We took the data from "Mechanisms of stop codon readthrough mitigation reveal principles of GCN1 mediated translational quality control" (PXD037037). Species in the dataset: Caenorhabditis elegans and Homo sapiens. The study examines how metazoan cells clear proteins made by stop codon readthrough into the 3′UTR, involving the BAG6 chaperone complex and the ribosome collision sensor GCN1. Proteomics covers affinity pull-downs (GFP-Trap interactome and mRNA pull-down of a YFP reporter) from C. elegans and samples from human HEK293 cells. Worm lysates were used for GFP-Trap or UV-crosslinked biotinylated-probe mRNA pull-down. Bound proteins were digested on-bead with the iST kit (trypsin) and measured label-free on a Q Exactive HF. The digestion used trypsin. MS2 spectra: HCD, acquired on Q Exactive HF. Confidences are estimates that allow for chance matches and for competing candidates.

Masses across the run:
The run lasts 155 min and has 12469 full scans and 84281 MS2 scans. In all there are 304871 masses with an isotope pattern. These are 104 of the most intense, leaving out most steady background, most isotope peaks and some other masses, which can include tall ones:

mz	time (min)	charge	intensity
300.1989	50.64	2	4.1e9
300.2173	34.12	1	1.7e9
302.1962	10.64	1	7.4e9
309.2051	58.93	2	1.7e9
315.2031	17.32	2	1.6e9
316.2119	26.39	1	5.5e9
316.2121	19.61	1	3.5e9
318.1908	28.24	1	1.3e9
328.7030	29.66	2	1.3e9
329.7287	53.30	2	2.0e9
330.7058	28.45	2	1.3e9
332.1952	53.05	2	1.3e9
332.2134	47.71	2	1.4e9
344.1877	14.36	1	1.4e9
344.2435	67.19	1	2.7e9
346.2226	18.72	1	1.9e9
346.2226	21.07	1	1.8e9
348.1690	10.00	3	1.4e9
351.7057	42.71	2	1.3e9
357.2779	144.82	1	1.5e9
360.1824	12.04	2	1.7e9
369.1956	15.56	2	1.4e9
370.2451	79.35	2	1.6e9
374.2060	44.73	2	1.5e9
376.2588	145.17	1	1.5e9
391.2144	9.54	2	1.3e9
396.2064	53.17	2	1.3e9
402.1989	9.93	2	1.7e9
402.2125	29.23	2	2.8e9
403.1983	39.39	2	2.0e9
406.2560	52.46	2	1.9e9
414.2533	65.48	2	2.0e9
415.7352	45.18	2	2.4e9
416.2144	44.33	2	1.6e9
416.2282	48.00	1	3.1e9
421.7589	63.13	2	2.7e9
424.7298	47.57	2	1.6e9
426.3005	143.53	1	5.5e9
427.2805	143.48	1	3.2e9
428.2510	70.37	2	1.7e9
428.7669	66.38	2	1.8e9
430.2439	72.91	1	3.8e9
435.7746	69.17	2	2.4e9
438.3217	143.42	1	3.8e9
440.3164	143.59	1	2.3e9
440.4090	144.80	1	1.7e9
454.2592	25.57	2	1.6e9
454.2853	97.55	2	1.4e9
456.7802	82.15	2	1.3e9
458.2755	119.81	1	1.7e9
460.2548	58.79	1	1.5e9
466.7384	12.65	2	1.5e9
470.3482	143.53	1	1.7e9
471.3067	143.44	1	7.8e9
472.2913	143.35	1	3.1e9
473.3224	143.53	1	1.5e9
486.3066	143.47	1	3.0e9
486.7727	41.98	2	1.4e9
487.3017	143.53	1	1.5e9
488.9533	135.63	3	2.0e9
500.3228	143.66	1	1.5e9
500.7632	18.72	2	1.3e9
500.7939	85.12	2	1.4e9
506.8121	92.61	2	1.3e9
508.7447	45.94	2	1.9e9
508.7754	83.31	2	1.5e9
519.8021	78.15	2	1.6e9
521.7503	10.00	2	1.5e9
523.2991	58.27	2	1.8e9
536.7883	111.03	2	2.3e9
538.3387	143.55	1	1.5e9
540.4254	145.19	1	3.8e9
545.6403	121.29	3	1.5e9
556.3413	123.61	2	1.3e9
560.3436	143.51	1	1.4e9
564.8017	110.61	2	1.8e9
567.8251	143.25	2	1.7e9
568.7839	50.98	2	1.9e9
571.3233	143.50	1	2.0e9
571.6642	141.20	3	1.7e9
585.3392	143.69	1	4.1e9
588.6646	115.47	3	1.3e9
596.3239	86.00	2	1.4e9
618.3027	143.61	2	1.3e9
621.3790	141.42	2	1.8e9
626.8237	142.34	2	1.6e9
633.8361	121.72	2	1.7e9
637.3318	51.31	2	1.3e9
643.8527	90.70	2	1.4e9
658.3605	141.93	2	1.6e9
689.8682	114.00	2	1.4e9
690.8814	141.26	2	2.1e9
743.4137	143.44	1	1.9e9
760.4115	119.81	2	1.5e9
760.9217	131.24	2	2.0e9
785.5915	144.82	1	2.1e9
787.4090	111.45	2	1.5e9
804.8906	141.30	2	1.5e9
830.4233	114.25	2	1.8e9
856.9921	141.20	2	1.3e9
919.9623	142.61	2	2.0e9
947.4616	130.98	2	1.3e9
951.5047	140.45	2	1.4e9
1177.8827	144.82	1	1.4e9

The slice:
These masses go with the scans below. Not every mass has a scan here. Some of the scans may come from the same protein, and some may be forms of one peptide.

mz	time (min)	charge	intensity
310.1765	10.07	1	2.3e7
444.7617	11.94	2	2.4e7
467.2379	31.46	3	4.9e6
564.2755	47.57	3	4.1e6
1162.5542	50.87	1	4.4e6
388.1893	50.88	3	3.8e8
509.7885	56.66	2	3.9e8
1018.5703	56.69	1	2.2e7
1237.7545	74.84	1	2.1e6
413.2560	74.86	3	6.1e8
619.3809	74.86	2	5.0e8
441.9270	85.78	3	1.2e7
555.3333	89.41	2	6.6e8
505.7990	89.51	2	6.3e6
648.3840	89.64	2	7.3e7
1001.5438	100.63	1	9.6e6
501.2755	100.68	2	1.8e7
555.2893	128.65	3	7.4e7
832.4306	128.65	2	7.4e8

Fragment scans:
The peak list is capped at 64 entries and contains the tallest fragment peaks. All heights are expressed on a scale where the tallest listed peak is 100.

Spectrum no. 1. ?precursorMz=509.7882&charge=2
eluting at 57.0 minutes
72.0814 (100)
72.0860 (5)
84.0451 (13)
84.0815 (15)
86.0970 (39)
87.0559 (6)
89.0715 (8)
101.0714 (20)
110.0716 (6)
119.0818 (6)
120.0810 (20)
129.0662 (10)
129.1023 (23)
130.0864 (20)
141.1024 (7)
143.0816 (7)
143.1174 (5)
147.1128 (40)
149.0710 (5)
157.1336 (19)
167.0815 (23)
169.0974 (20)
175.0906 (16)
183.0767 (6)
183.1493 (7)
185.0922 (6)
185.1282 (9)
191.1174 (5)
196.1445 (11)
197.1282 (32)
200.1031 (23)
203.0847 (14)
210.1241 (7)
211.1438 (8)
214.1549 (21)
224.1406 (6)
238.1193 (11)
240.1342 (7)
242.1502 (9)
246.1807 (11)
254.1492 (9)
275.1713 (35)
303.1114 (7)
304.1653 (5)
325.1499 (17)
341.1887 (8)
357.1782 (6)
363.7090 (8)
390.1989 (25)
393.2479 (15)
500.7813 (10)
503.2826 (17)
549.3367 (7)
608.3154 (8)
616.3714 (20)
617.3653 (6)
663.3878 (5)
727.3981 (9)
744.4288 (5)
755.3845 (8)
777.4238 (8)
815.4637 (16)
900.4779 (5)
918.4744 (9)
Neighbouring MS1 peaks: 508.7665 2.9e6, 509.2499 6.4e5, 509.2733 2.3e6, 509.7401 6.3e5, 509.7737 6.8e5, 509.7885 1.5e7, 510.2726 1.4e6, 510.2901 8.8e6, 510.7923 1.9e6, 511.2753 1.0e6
Peak assignments: y1 at 147.11, y2 at 246.18, y3 at 393.25, y5 at 549.34, y5 2+ at 275.17, y6 at 663.39, y7 at 777.42, b2 at 242.15, y1-H2O at 129.10, y1-NH3 at 130.09, b2-H2O at 224.14, b6-H2O at 608.32, b7-H2O at 755.38, a1 at 101.07, a2 at 214.15, prec-H2O 2+ at 500.78, int(GVF) at 304.17, immonium V at 72.08, immonium Q-NH3 at 84.05, immonium K-NH3 at 84.08, immonium L/I at 86.10, immonium N at 87.06, immonium F at 120.08
Leading candidate: QINNGVFVK
Probability correct: 0.99
Source protein: Large ribosomal subunit protein uL30 (rpl-7, O01802)

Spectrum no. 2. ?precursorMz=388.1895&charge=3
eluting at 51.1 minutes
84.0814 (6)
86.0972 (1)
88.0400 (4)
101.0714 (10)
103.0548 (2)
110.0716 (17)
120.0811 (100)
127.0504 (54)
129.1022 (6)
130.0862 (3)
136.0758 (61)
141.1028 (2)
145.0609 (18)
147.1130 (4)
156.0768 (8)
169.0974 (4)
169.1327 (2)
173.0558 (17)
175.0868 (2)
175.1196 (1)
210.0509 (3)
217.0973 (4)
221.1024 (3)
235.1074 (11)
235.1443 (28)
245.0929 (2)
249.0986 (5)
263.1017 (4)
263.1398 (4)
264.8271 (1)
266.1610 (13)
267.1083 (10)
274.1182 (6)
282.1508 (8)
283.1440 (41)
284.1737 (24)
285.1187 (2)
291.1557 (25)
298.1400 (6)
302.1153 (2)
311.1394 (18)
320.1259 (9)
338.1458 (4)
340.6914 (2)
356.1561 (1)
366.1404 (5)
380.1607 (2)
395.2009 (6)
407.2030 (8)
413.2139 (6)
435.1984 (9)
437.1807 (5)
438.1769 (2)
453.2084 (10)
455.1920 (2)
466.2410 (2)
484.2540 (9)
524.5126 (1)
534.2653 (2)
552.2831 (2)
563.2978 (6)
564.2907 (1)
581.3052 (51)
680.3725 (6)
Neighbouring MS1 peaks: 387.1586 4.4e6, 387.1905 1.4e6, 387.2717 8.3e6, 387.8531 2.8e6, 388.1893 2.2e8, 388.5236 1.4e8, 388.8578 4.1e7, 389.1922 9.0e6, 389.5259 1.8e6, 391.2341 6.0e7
Peak assignments: y1 at 147.11, y2 at 284.17, y3 at 413.21, y4 at 484.25, y5 at 581.31, y5 2+ at 291.16, y6 at 680.37, y6 2+ at 340.69, b2 at 173.06, b3 at 320.13, y1-H2O at 129.10, y1-NH3 at 130.09, y2-H2O at 266.16, y3-H2O at 395.20, y4-H2O at 466.24, y5-H2O at 563.30, y5-H2O 2+ at 282.15, b3-H2O at 302.12, a2 at 145.06, int(PA-CO) at 141.10, int(PA) at 169.10, int(DF-CO) at 235.11, int(YV-CO) at 235.14, int(EH-H2O) at 249.10, int(DF) at 263.10, int(YV) at 263.14, int(EH) at 267.11, int(FY-CO) at 283.14, int(PAE) at 298.14, int(FY) at 311.14, int(AEH) at 338.15, int(PAEH) at 435.20, immonium K-NH3 at 84.08, immonium D at 88.04, immonium H at 110.07, immonium F at 120.08, immonium Y at 136.08
Leading candidate: GDFYVPAEHK
Probability correct: 0.99
Source protein: Large ribosomal subunit protein uL30 (rpl-7, O01802)

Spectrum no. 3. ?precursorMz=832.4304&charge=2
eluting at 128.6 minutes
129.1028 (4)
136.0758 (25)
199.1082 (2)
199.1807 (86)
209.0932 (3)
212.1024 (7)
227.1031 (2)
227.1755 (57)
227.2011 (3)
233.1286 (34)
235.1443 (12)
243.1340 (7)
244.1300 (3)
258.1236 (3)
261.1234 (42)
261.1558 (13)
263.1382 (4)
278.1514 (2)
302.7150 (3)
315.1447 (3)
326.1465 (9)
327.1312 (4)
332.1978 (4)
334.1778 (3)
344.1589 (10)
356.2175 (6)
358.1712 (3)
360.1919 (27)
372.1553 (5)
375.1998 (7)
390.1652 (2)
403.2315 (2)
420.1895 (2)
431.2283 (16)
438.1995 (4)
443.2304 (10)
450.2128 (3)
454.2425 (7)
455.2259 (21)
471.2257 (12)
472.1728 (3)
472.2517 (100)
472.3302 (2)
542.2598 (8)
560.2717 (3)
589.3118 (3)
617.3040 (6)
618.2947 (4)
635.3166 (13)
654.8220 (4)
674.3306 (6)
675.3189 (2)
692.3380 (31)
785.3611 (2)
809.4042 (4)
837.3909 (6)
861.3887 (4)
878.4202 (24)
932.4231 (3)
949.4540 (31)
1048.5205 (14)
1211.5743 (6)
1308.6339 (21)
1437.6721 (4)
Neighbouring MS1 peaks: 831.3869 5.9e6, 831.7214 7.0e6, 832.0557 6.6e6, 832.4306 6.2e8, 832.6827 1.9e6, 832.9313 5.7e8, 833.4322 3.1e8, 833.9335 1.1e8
Peak assignments: y2 at 261.16, y3 at 375.20, y4 at 472.25, y5 at 635.32, y6 at 692.34, y7 at 878.42, y8 at 949.45, y9 at 1048.52, y10 at 1211.57, y11 at 1308.63, y11 2+ at 654.82, y12 at 1437.67, b2 at 227.18, b3 at 356.22, y1-H2O at 129.10, y2-NH3 at 244.13, y3-NH3 at 358.17, y4-H2O at 454.24, y4-NH3 at 455.23, y5-NH3 at 618.29, y6-NH3 at 675.32, y7-NH3 at 861.39, y8-NH3 at 932.42, a2 at 199.18, int(EP-CO) at 199.11, int(EP-H2O) at 209.09, int(PN) at 212.10, int(EP) at 227.10, int(PY-CO) at 233.13, int(YV-CO) at 235.14, int(IE) at 243.13, int(AW) at 258.12, int(PY) at 261.12, int(YV) at 263.14, int(AWG) at 315.14, int(PNN) at 326.15, int(YVA) at 334.18, int(PYV) at 360.19, int(EPY-H2O) at 372.16, int(EPY) at 390.17, int(PYVA) at 431.23, int(PYVAW) at 617.30, int(PYVAWG) at 674.33, immonium Y at 136.08
Leading candidate: IIEPYVAWGYPNNK
Probability correct: 0.99
Source protein: Large ribosomal subunit protein uL30 (rpl-7, O01802)

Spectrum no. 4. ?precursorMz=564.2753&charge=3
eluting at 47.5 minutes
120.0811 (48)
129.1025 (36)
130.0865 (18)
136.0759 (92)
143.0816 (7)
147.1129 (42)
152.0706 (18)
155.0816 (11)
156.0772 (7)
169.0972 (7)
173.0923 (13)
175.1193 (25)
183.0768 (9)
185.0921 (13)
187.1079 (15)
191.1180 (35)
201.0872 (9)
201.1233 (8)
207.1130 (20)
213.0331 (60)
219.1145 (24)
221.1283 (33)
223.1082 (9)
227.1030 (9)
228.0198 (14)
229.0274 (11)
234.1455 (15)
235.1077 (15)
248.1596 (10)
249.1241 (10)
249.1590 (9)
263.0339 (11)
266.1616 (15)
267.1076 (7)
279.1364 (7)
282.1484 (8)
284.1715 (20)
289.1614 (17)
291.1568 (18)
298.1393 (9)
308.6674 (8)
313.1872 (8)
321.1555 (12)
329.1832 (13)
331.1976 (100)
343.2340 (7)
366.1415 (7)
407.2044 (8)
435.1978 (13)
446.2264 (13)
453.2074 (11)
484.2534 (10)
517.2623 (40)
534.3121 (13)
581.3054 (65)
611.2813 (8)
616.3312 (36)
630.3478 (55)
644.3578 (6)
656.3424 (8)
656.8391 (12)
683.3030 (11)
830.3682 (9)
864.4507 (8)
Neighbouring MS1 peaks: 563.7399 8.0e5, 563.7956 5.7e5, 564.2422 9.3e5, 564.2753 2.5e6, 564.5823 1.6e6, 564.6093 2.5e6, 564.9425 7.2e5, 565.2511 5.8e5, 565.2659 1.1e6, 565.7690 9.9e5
Relative to scan 2, the neutral mass is about 528.26 Da heavier. Shared peaks include that scan's y1, y2, y4, y5 and y5 2+.
Peak assignments: y1 at 147.11, y2 at 284.17, y3 2+ at 207.11, y4 at 484.25, y5 at 581.31, y5 2+ at 291.16, b2 at 201.09, y1-H2O at 129.10, y1-NH3 at 130.09, y2-H2O at 266.16, y5-H2O 2+ at 282.15, b2-H2O at 183.08, b7-H2O at 683.30, b8-H2O at 830.37, a2 at 173.09, int(PAE) at 298.14, int(EAK) at 329.18, int(PAEH) at 435.20, immonium F at 120.08, immonium Y at 136.08
Leading candidate: EAEAKGDFYVPAEHK
Probability correct: 0.90
Source protein: Large ribosomal subunit protein uL30 (rpl-7, O01802)

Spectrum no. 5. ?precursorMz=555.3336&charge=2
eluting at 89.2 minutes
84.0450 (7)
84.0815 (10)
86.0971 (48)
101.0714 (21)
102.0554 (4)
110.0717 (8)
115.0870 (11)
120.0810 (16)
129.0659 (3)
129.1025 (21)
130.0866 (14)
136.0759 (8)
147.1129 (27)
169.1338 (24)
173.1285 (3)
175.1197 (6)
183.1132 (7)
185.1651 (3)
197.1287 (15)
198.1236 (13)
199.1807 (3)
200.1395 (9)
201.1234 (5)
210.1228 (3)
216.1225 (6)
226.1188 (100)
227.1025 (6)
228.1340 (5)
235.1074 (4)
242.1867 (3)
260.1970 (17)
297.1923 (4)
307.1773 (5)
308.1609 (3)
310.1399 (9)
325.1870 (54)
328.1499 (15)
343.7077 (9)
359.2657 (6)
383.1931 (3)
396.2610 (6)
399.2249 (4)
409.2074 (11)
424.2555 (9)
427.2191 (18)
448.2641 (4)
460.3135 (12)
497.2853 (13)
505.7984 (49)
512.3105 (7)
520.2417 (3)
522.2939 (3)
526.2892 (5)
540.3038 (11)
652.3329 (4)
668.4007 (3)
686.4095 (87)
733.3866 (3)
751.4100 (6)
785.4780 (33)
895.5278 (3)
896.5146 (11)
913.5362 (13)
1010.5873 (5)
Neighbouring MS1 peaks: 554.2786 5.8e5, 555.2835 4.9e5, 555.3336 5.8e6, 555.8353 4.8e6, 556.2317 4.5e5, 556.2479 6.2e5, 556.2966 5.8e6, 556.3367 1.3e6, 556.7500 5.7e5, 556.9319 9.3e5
Peak assignments: y1 at 147.11, y2 at 260.20, y3 at 359.27, y4 at 460.31, y6 at 686.41, y6 2+ at 343.71, y7 at 785.48, y8 at 913.54, y9 at 1010.59, y9 2+ at 505.80, b2 at 197.13, b3 at 325.19, b4 at 424.26, y1-H2O at 129.10, y1-NH3 at 130.09, y2-H2O at 242.19, y6-H2O at 668.40, y8-H2O at 895.53, y8-NH3 at 896.51, y8-H2O 2+ at 448.26, y9-NH3 2+ at 497.29, b3-H2O at 307.18, b3-NH3 at 308.16, b7-H2O at 733.39, a2 at 169.13, a3 at 297.19, a4 at 396.26, int(TV-CO) at 173.13, int(TV-H2O) at 183.11, int(PQ-CO) at 198.12, int(QV-CO) at 200.14, int(TV) at 201.12, int(PQ) at 226.12, int(PE) at 227.10, int(QV) at 228.13, int(PET-H2O) at 310.14, int(PET) at 328.15, int(VPET) at 427.22, int(PETVL) at 540.30, int(PQVPET) at 652.33, immonium E-H2O at 84.05, immonium K-NH3 at 84.08, immonium L/I at 86.10, immonium Q at 101.07, immonium E at 102.06
Leading candidate: VPQVPETVLK
Probability correct: 0.99
Source protein: Large ribosomal subunit protein uL30 (rpl-7, O01802)

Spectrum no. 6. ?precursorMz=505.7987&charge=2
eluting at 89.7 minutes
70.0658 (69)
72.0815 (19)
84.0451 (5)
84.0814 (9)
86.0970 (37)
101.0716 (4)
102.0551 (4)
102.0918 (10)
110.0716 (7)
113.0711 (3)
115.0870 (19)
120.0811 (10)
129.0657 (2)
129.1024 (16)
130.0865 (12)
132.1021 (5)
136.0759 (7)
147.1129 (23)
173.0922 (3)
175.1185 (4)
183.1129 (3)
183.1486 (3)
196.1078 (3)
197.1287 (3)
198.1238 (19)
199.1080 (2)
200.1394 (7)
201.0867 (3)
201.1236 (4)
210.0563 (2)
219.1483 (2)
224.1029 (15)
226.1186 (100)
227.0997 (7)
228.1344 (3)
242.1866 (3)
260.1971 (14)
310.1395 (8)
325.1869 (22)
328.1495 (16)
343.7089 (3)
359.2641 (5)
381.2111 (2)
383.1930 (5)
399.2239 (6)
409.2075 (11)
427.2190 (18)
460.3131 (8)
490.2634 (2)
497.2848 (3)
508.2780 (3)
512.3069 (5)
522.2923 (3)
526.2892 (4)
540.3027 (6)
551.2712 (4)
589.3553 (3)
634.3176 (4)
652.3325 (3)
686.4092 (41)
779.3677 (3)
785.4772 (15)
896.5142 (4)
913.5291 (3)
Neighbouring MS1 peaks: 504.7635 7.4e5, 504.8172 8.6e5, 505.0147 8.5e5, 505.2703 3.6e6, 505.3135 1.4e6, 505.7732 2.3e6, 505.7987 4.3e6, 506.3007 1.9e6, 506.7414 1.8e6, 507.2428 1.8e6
Relative to scan 5, this peptide measures about 99.07 Da lighter. Recurring here: that scan's y1, y2, y3, y4, y6, y6 2+, y7 and y8. Shifted by that mass: that scan's b3 to 226.12 (b2 here), b4 to 325.19 (b3 here).
Peak assignments: y1 at 147.11, y2 at 260.20, y3 at 359.26, y4 at 460.31, y5 at 589.36, y6 at 686.41, y6 2+ at 343.71, y7 at 785.48, y8 at 913.53, b2 at 226.12, b3 at 325.19, b6 at 652.33, y1-H2O at 129.10, y1-NH3 at 130.09, y2-H2O at 242.19, y8-NH3 at 896.51, b6-H2O at 634.32, a2 at 198.12, prec-NH3 2+ at 497.28, int(TV-H2O) at 183.11, int(VP) at 197.13, int(QV-CO) at 200.14, int(TV) at 201.12, int(QV) at 228.13, int(PET-H2O) at 310.14, int(PET) at 328.15, int(VPET) at 427.22, int(PETVL) at 540.30, immonium P at 70.07, immonium V at 72.08, immonium E-H2O at 84.05, immonium K-NH3 at 84.08, immonium L/I at 86.10, immonium Q at 101.07, immonium E at 102.06
Leading candidate: PQVPETVLK
Probability correct: 0.99
Source protein: Large ribosomal subunit protein uL30 (rpl-7, O01802)

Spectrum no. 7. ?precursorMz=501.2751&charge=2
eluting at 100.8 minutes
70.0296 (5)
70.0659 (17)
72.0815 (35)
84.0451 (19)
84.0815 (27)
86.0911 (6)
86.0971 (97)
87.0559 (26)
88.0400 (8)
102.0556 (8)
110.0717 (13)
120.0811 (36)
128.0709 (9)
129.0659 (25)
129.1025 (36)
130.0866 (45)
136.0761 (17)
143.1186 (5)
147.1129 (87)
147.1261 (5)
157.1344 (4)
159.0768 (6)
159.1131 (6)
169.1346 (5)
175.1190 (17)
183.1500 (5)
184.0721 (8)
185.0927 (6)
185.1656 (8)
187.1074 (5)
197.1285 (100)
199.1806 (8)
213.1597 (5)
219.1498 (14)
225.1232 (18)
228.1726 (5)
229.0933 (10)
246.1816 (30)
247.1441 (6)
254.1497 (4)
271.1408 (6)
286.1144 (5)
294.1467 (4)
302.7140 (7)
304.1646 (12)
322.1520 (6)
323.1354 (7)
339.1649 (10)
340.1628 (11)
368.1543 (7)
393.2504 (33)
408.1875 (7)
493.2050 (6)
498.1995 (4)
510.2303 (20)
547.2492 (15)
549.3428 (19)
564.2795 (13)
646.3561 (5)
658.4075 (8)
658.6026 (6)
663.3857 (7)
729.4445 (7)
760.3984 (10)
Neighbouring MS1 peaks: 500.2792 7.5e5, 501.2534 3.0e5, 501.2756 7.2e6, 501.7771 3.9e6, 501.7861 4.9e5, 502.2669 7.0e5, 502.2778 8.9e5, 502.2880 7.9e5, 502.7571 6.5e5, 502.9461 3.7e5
Compared with scan 1, this peptide measures about 17.03 Da lighter. Recurring here: that scan's y1, y2, y3, y5 and y6. Shifted by that mass: that scan's b2 to 225.12.
Peak assignments: y1 at 147.11, y2 at 246.18, y3 at 393.25, y5 at 549.34, y6 at 663.39, b2 at 225.12, b3 at 339.16, b5 at 510.23, y1-H2O at 129.10, y1-NH3 at 130.09, y2-H2O at 228.17, y6-NH3 at 646.36, y7-NH3 at 760.40, b5-NH3 at 493.21, a1 at 84.05, a2 at 197.13, int(VF-CO) at 219.15, int(NN) at 229.09, int(VF) at 247.14, int(NGV) at 271.14, int(NNG) at 286.11, int(GVF) at 304.16, immonium V at 72.08, immonium K-NH3 at 84.08, immonium L/I at 86.10, immonium N at 87.06, immonium F at 120.08
Leading candidate: (pyro)-QINNGVFVK
Probability correct: 0.99
Source protein: Large ribosomal subunit protein uL30 (rpl-7, O01802)

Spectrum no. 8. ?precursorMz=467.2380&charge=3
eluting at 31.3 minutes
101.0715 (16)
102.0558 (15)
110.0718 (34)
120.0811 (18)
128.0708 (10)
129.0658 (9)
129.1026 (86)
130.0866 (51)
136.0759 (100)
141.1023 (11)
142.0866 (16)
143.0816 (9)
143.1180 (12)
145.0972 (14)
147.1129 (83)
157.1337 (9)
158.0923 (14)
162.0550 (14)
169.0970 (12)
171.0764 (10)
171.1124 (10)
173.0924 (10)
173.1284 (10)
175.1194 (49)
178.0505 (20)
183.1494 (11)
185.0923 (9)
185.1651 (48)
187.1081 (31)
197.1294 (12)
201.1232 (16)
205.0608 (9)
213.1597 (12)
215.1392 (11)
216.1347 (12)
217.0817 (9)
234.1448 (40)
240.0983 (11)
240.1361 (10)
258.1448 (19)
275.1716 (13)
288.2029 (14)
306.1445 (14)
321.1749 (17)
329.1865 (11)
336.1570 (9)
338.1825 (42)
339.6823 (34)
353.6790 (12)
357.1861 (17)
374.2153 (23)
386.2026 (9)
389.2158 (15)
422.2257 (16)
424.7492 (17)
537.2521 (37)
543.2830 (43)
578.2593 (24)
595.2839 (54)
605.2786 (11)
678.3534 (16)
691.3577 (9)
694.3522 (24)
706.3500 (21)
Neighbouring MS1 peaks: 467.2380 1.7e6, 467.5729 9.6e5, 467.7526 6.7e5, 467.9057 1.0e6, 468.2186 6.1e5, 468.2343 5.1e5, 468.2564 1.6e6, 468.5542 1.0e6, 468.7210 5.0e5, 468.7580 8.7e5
Peak assignments: y1 at 175.12, y2 at 338.18, y4 at 595.28, y5 at 694.35, b3 at 357.19, b4 at 543.28, b5 at 706.35, b5 2+ at 353.68, y1-NH3 at 158.09, y4-NH3 at 578.26, a5 at 678.35, immonium Q at 101.07, immonium E at 102.06, immonium Y at 136.08
Leading candidate: RAEK(cm)YVQEYR
Probability correct: 0.75
Next best: another sequence or form - 0.25
Source protein: Large ribosomal subunit protein uL30 (rpl-7, O01802), if the peptide is right

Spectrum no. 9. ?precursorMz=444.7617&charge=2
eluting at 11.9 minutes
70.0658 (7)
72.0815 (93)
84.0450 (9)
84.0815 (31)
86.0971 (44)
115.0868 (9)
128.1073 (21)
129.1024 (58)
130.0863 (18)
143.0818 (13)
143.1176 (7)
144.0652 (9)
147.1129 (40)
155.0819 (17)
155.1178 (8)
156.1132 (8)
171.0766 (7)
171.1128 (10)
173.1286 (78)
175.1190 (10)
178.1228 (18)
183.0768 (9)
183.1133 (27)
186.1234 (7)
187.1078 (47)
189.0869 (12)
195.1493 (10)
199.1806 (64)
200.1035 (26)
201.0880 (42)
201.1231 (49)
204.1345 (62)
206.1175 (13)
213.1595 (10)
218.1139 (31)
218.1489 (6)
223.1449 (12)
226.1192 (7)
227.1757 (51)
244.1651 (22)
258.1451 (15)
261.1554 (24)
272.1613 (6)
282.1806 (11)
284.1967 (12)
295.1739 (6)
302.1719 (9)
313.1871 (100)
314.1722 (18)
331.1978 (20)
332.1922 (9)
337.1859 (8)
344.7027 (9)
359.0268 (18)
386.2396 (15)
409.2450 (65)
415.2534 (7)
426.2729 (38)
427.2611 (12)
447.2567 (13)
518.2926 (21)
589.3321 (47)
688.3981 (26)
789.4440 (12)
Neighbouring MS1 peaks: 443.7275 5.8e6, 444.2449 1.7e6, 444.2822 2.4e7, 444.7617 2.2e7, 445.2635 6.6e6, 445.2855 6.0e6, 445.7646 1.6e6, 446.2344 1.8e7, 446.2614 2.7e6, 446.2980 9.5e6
Peak assignments: y1 at 147.11, y2 at 261.16, y3 at 447.26, y4 at 518.29, y5 at 589.33, y6 at 688.40, y6 2+ at 344.70, y7 at 789.44, b2 at 201.12, y1-H2O at 129.10, y1-NH3 at 130.09, b2-H2O at 183.11, b3-H2O at 282.18, a2 at 173.13, int(TVA) at 272.16, immonium V at 72.08, immonium K-NH3 at 84.08
Leading candidate: VTVAAK(cm)NK
Probability correct: 0.75
Next best: another sequence or form - 0.25
Source protein: Large ribosomal subunit protein uL30 (rpl-7, O01802), if the peptide is right

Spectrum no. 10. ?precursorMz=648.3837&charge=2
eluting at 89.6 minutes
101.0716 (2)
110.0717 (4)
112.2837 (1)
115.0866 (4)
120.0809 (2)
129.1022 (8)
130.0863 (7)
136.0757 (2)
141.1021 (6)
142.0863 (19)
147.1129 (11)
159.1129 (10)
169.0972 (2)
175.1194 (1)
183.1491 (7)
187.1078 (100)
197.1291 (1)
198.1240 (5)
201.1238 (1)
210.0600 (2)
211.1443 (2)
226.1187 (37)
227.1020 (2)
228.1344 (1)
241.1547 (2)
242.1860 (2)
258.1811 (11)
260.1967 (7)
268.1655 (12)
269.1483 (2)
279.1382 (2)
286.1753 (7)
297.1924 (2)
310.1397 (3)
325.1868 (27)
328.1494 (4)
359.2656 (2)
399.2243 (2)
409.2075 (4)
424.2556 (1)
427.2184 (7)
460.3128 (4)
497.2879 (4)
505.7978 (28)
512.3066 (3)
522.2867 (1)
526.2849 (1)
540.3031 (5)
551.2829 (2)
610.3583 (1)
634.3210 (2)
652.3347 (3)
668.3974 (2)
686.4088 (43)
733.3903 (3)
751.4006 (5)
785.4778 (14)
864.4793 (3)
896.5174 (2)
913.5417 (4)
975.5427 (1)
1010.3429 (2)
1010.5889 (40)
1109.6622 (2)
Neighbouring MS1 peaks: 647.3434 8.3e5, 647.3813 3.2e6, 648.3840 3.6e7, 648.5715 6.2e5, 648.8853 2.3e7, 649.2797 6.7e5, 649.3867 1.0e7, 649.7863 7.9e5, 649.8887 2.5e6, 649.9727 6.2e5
Relative to scan 5, this peptide measures about 186.10 Da heavier. Shared peaks include scan 5's y2, y3, y4, y6, y7, y8, y9 and y9 2+. Shifted by that mass: that scan's b4 to 610.36 (b5 here).
Peak assignments: y1 at 147.11, y2 at 260.20, y3 at 359.27, y4 at 460.31, y6 at 686.41, y7 at 785.48, y8 at 913.54, y9 at 1010.59, y9 2+ at 505.80, y10 at 1109.66, b2 at 286.18, b5 at 610.36, y1-H2O at 129.10, y1-NH3 at 130.09, y2-H2O at 242.19, y6-H2O at 668.40, y8-NH3 at 896.52, y9-NH3 2+ at 497.29, b2-H2O at 268.17, b2-NH3 at 269.15, a1 at 159.11, a2 at 258.18, int(VP) at 197.13, int(PQ-CO) at 198.12, int(TV) at 201.12, int(PQ) at 226.12, int(PE) at 227.10, int(QV) at 228.13, int(PET-H2O) at 310.14, int(VPQ) at 325.19, int(PET) at 328.15, int(VPQV) at 424.26, int(VPET) at 427.22, int(PETVL) at 540.30, int(PQVPE) at 551.28, int(PQVPET) at 652.33, immonium Q at 101.07
Leading candidate: K(cm)VPQVPETVLK
Probability correct: 0.75
Next best: another sequence or form - 0.25
Source protein: Large ribosomal subunit protein uL30 (rpl-7, O01802), if the peptide is right

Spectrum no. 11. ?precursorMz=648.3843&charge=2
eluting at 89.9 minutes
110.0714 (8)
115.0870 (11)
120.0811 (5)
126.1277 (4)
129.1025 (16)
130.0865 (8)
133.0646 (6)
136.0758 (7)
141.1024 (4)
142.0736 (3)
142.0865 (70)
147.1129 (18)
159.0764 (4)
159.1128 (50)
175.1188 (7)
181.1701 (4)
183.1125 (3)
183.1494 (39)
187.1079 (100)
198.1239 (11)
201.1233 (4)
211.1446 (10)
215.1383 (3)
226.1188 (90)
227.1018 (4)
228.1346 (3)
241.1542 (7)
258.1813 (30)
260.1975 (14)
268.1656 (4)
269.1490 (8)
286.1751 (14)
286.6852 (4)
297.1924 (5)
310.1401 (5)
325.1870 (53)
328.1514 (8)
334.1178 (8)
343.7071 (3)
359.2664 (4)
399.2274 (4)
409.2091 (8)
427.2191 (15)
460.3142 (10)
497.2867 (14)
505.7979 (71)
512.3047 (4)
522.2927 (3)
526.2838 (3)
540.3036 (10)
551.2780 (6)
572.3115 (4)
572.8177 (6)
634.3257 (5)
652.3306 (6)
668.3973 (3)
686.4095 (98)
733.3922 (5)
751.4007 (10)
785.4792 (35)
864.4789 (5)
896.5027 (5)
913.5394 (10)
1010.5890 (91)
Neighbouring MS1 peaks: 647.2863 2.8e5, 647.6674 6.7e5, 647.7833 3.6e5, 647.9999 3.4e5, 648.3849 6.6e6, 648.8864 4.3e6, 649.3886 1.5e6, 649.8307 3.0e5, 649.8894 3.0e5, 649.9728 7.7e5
Against scan 5, this peptide measures about 186.10 Da heavier. Recurring here: scan 5's y3, y4, y6, y6 2+, y7, y8, y9 and y9 2+.
Peak assignments: y1 at 147.11, y2 at 260.20, y3 at 359.27, y4 at 460.31, y6 at 686.41, y6 2+ at 343.71, y7 at 785.48, y8 at 913.54, y9 at 1010.59, y9 2+ at 505.80, b2 at 286.18, y1-H2O at 129.10, y1-NH3 at 130.09, y6-H2O at 668.40, y8-NH3 at 896.50, y9-NH3 2+ at 497.29, b2-H2O at 268.17, b2-NH3 at 269.15, a1 at 159.11, a2 at 258.18, int(TV-H2O) at 183.11, int(PQ-CO) at 198.12, int(TV) at 201.12, int(PQ) at 226.12, int(PE) at 227.10, int(QV) at 228.13, int(PET-H2O) at 310.14, int(VPQ) at 325.19, int(PET) at 328.15, int(VPET) at 427.22, int(PETVL) at 540.30, int(PQVPET) at 652.33
Leading candidate: K(cm)VPQVPETVLK
Probability correct: 0.75
Next best: another sequence or form - 0.25
Source protein: Large ribosomal subunit protein uL30 (rpl-7, O01802), if the peptide is right

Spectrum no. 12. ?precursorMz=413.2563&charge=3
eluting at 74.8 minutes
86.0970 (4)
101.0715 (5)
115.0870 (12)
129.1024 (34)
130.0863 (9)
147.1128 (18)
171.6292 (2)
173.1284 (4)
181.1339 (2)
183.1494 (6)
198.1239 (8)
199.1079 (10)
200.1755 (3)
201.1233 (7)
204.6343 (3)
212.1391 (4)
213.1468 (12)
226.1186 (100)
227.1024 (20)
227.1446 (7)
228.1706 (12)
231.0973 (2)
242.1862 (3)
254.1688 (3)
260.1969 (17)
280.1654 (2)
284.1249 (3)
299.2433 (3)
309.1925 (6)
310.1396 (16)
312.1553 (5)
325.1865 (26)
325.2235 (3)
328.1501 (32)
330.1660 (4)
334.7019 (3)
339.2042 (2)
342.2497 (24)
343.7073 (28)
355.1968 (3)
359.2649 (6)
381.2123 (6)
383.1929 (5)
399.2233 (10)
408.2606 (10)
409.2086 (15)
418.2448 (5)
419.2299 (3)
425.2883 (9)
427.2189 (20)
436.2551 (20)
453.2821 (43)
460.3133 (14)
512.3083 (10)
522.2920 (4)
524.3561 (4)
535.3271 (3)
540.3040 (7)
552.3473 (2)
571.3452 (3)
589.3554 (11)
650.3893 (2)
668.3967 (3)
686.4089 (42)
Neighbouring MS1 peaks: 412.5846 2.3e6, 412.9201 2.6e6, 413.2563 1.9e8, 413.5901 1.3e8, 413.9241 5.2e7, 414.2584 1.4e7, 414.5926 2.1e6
Relative to scan 5, the neutral mass is about 128.09 Da heavier. Recurring here: that scan's y1, y2, y3, y4, y6 and y6 2+. Shifted by that mass: scan 5's b2 to 325.22 (b3 here), b3 to 453.28 (b4 here), b4 to 552.35 (b5 here).
Peak assignments: y1 at 147.11, y2 at 260.20, y3 at 359.26, y4 at 460.31, y5 at 589.36, y6 at 686.41, y6 2+ at 343.71, b2 at 228.17, b3 at 325.22, b4 at 453.28, b4 2+ at 227.14, b5 at 552.35, y1-H2O at 129.10, y1-NH3 at 130.09, y2-H2O at 242.19, y5-H2O at 571.35, y6-H2O at 668.40, y6-H2O 2+ at 334.70, b4-NH3 at 436.26, b5-NH3 at 535.33, b7-NH3 2+ at 381.21, a2 at 200.18, a4 at 425.29, a5 at 524.36, int(PET-H2O) at 310.14, int(ETV-H2O) at 312.16, int(VPQ) at 325.19, int(PET) at 328.15, int(ETV) at 330.17, int(VPET) at 427.22, int(PETVL) at 540.30, immonium L/I at 86.10, immonium Q at 101.07
Leading candidate: KVPQVPETVLK
Probability correct: 0.99
Source protein: Large ribosomal subunit protein uL30 (rpl-7, O01802)

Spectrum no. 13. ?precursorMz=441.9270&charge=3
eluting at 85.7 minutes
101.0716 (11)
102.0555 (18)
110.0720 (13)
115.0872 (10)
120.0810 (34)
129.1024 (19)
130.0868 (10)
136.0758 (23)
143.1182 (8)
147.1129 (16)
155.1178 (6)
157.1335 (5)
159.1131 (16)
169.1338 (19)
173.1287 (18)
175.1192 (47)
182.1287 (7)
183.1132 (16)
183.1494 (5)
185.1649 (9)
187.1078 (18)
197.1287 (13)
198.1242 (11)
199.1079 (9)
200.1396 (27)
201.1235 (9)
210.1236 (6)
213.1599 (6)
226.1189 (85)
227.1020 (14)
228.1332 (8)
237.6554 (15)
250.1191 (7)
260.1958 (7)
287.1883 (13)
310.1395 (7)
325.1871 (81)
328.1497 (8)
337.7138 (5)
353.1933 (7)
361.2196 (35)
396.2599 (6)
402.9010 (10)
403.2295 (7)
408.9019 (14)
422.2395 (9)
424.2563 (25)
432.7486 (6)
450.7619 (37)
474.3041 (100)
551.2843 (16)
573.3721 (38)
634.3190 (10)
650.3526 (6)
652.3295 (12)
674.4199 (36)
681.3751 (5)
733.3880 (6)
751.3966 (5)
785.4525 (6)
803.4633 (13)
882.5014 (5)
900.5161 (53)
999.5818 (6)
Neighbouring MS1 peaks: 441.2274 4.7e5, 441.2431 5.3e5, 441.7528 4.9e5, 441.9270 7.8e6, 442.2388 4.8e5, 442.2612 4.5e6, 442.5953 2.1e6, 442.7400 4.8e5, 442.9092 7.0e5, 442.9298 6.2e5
Compared with scan 5, the neutral mass is about 214.11 Da heavier. Shared peaks include that scan's b2, b3 and b4. Shifted by that mass: scan 5's y1 to 361.22 (y2 here), y2 to 474.30 (y3 here), y3 to 573.37 (y4 here), y4 to 674.42 (y5 here), y6 to 900.52 (y7 here).
Peak assignments: y1 at 175.12, y2 at 361.22, y3 at 474.30, y3 2+ at 237.66, y4 at 573.37, y4 2+ at 287.19, y5 at 674.42, y5 2+ at 337.71, y6 at 803.46, y7 at 900.52, y7 2+ at 450.76, y8 at 999.58, y10 3+ at 408.90, b2 at 197.13, b3 at 325.19, b4 at 424.26, b6 at 650.35, b7 at 751.40, y6-H2O at 785.45, y7-H2O at 882.50, b7-H2O at 733.39, a2 at 169.13, a4 at 396.26, int(TV-CO) at 173.13, int(TV-H2O) at 183.11, int(VL-CO) at 185.16, int(PQ-CO) at 198.12, int(PE-CO) at 199.11, int(QV-CO) at 200.14, int(TV) at 201.12, int(VL) at 213.16, int(PQ) at 226.12, int(PE) at 227.10, int(QV) at 228.13, int(PET-H2O) at 310.14, int(PET) at 328.15, int(PQVP) at 422.24, int(PQVPE) at 551.28, int(PQVPET) at 652.33, immonium Q at 101.07, immonium E at 102.06
Leading candidate: VPQVPETVLK(cm)R
Probability correct: 0.75
Next best: another sequence or form - 0.25
Source protein: Large ribosomal subunit protein uL30 (rpl-7, O01802), if the peptide is right

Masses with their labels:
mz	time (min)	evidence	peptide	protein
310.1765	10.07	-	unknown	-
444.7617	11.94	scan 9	VTVAAK(cm)NK (uncertain)	rpl-7, if the peptide is right
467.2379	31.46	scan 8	RAEK(cm)YVQEYR (uncertain)	rpl-7, if the peptide is right
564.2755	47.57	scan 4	EAEAKGDFYVPAEHK	rpl-7
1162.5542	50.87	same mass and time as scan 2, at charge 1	GDFYVPAEHK	rpl-7
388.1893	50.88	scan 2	GDFYVPAEHK	rpl-7
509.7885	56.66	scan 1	QINNGVFVK	rpl-7
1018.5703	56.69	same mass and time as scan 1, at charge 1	QINNGVFVK	rpl-7
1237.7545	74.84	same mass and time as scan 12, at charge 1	KVPQVPETVLK	rpl-7
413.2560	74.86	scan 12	KVPQVPETVLK	rpl-7
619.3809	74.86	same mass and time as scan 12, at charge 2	KVPQVPETVLK	rpl-7
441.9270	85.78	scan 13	VPQVPETVLK(cm)R (uncertain)	rpl-7, if the peptide is right
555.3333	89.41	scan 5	VPQVPETVLK	rpl-7
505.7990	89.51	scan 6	PQVPETVLK	rpl-7
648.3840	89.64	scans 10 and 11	K(cm)VPQVPETVLK (uncertain)	rpl-7, if the peptide is right
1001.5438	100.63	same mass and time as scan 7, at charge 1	(pyro)-QINNGVFVK	rpl-7
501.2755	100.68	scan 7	(pyro)-QINNGVFVK	rpl-7
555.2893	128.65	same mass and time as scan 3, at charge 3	IIEPYVAWGYPNNK	rpl-7
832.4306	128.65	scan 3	IIEPYVAWGYPNNK	rpl-7

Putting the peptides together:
- Scans 1, 2, 3, 4, 5, 6, 7 and 12: 7 peptides of Large ribosomal subunit protein uL30 (rpl-7, O01802). These scans cover residues 6-16, 70-84, 112-120 and 131-144 of its 244 residues. Scans 8, 9, 10, 11 and 13 may belong here too.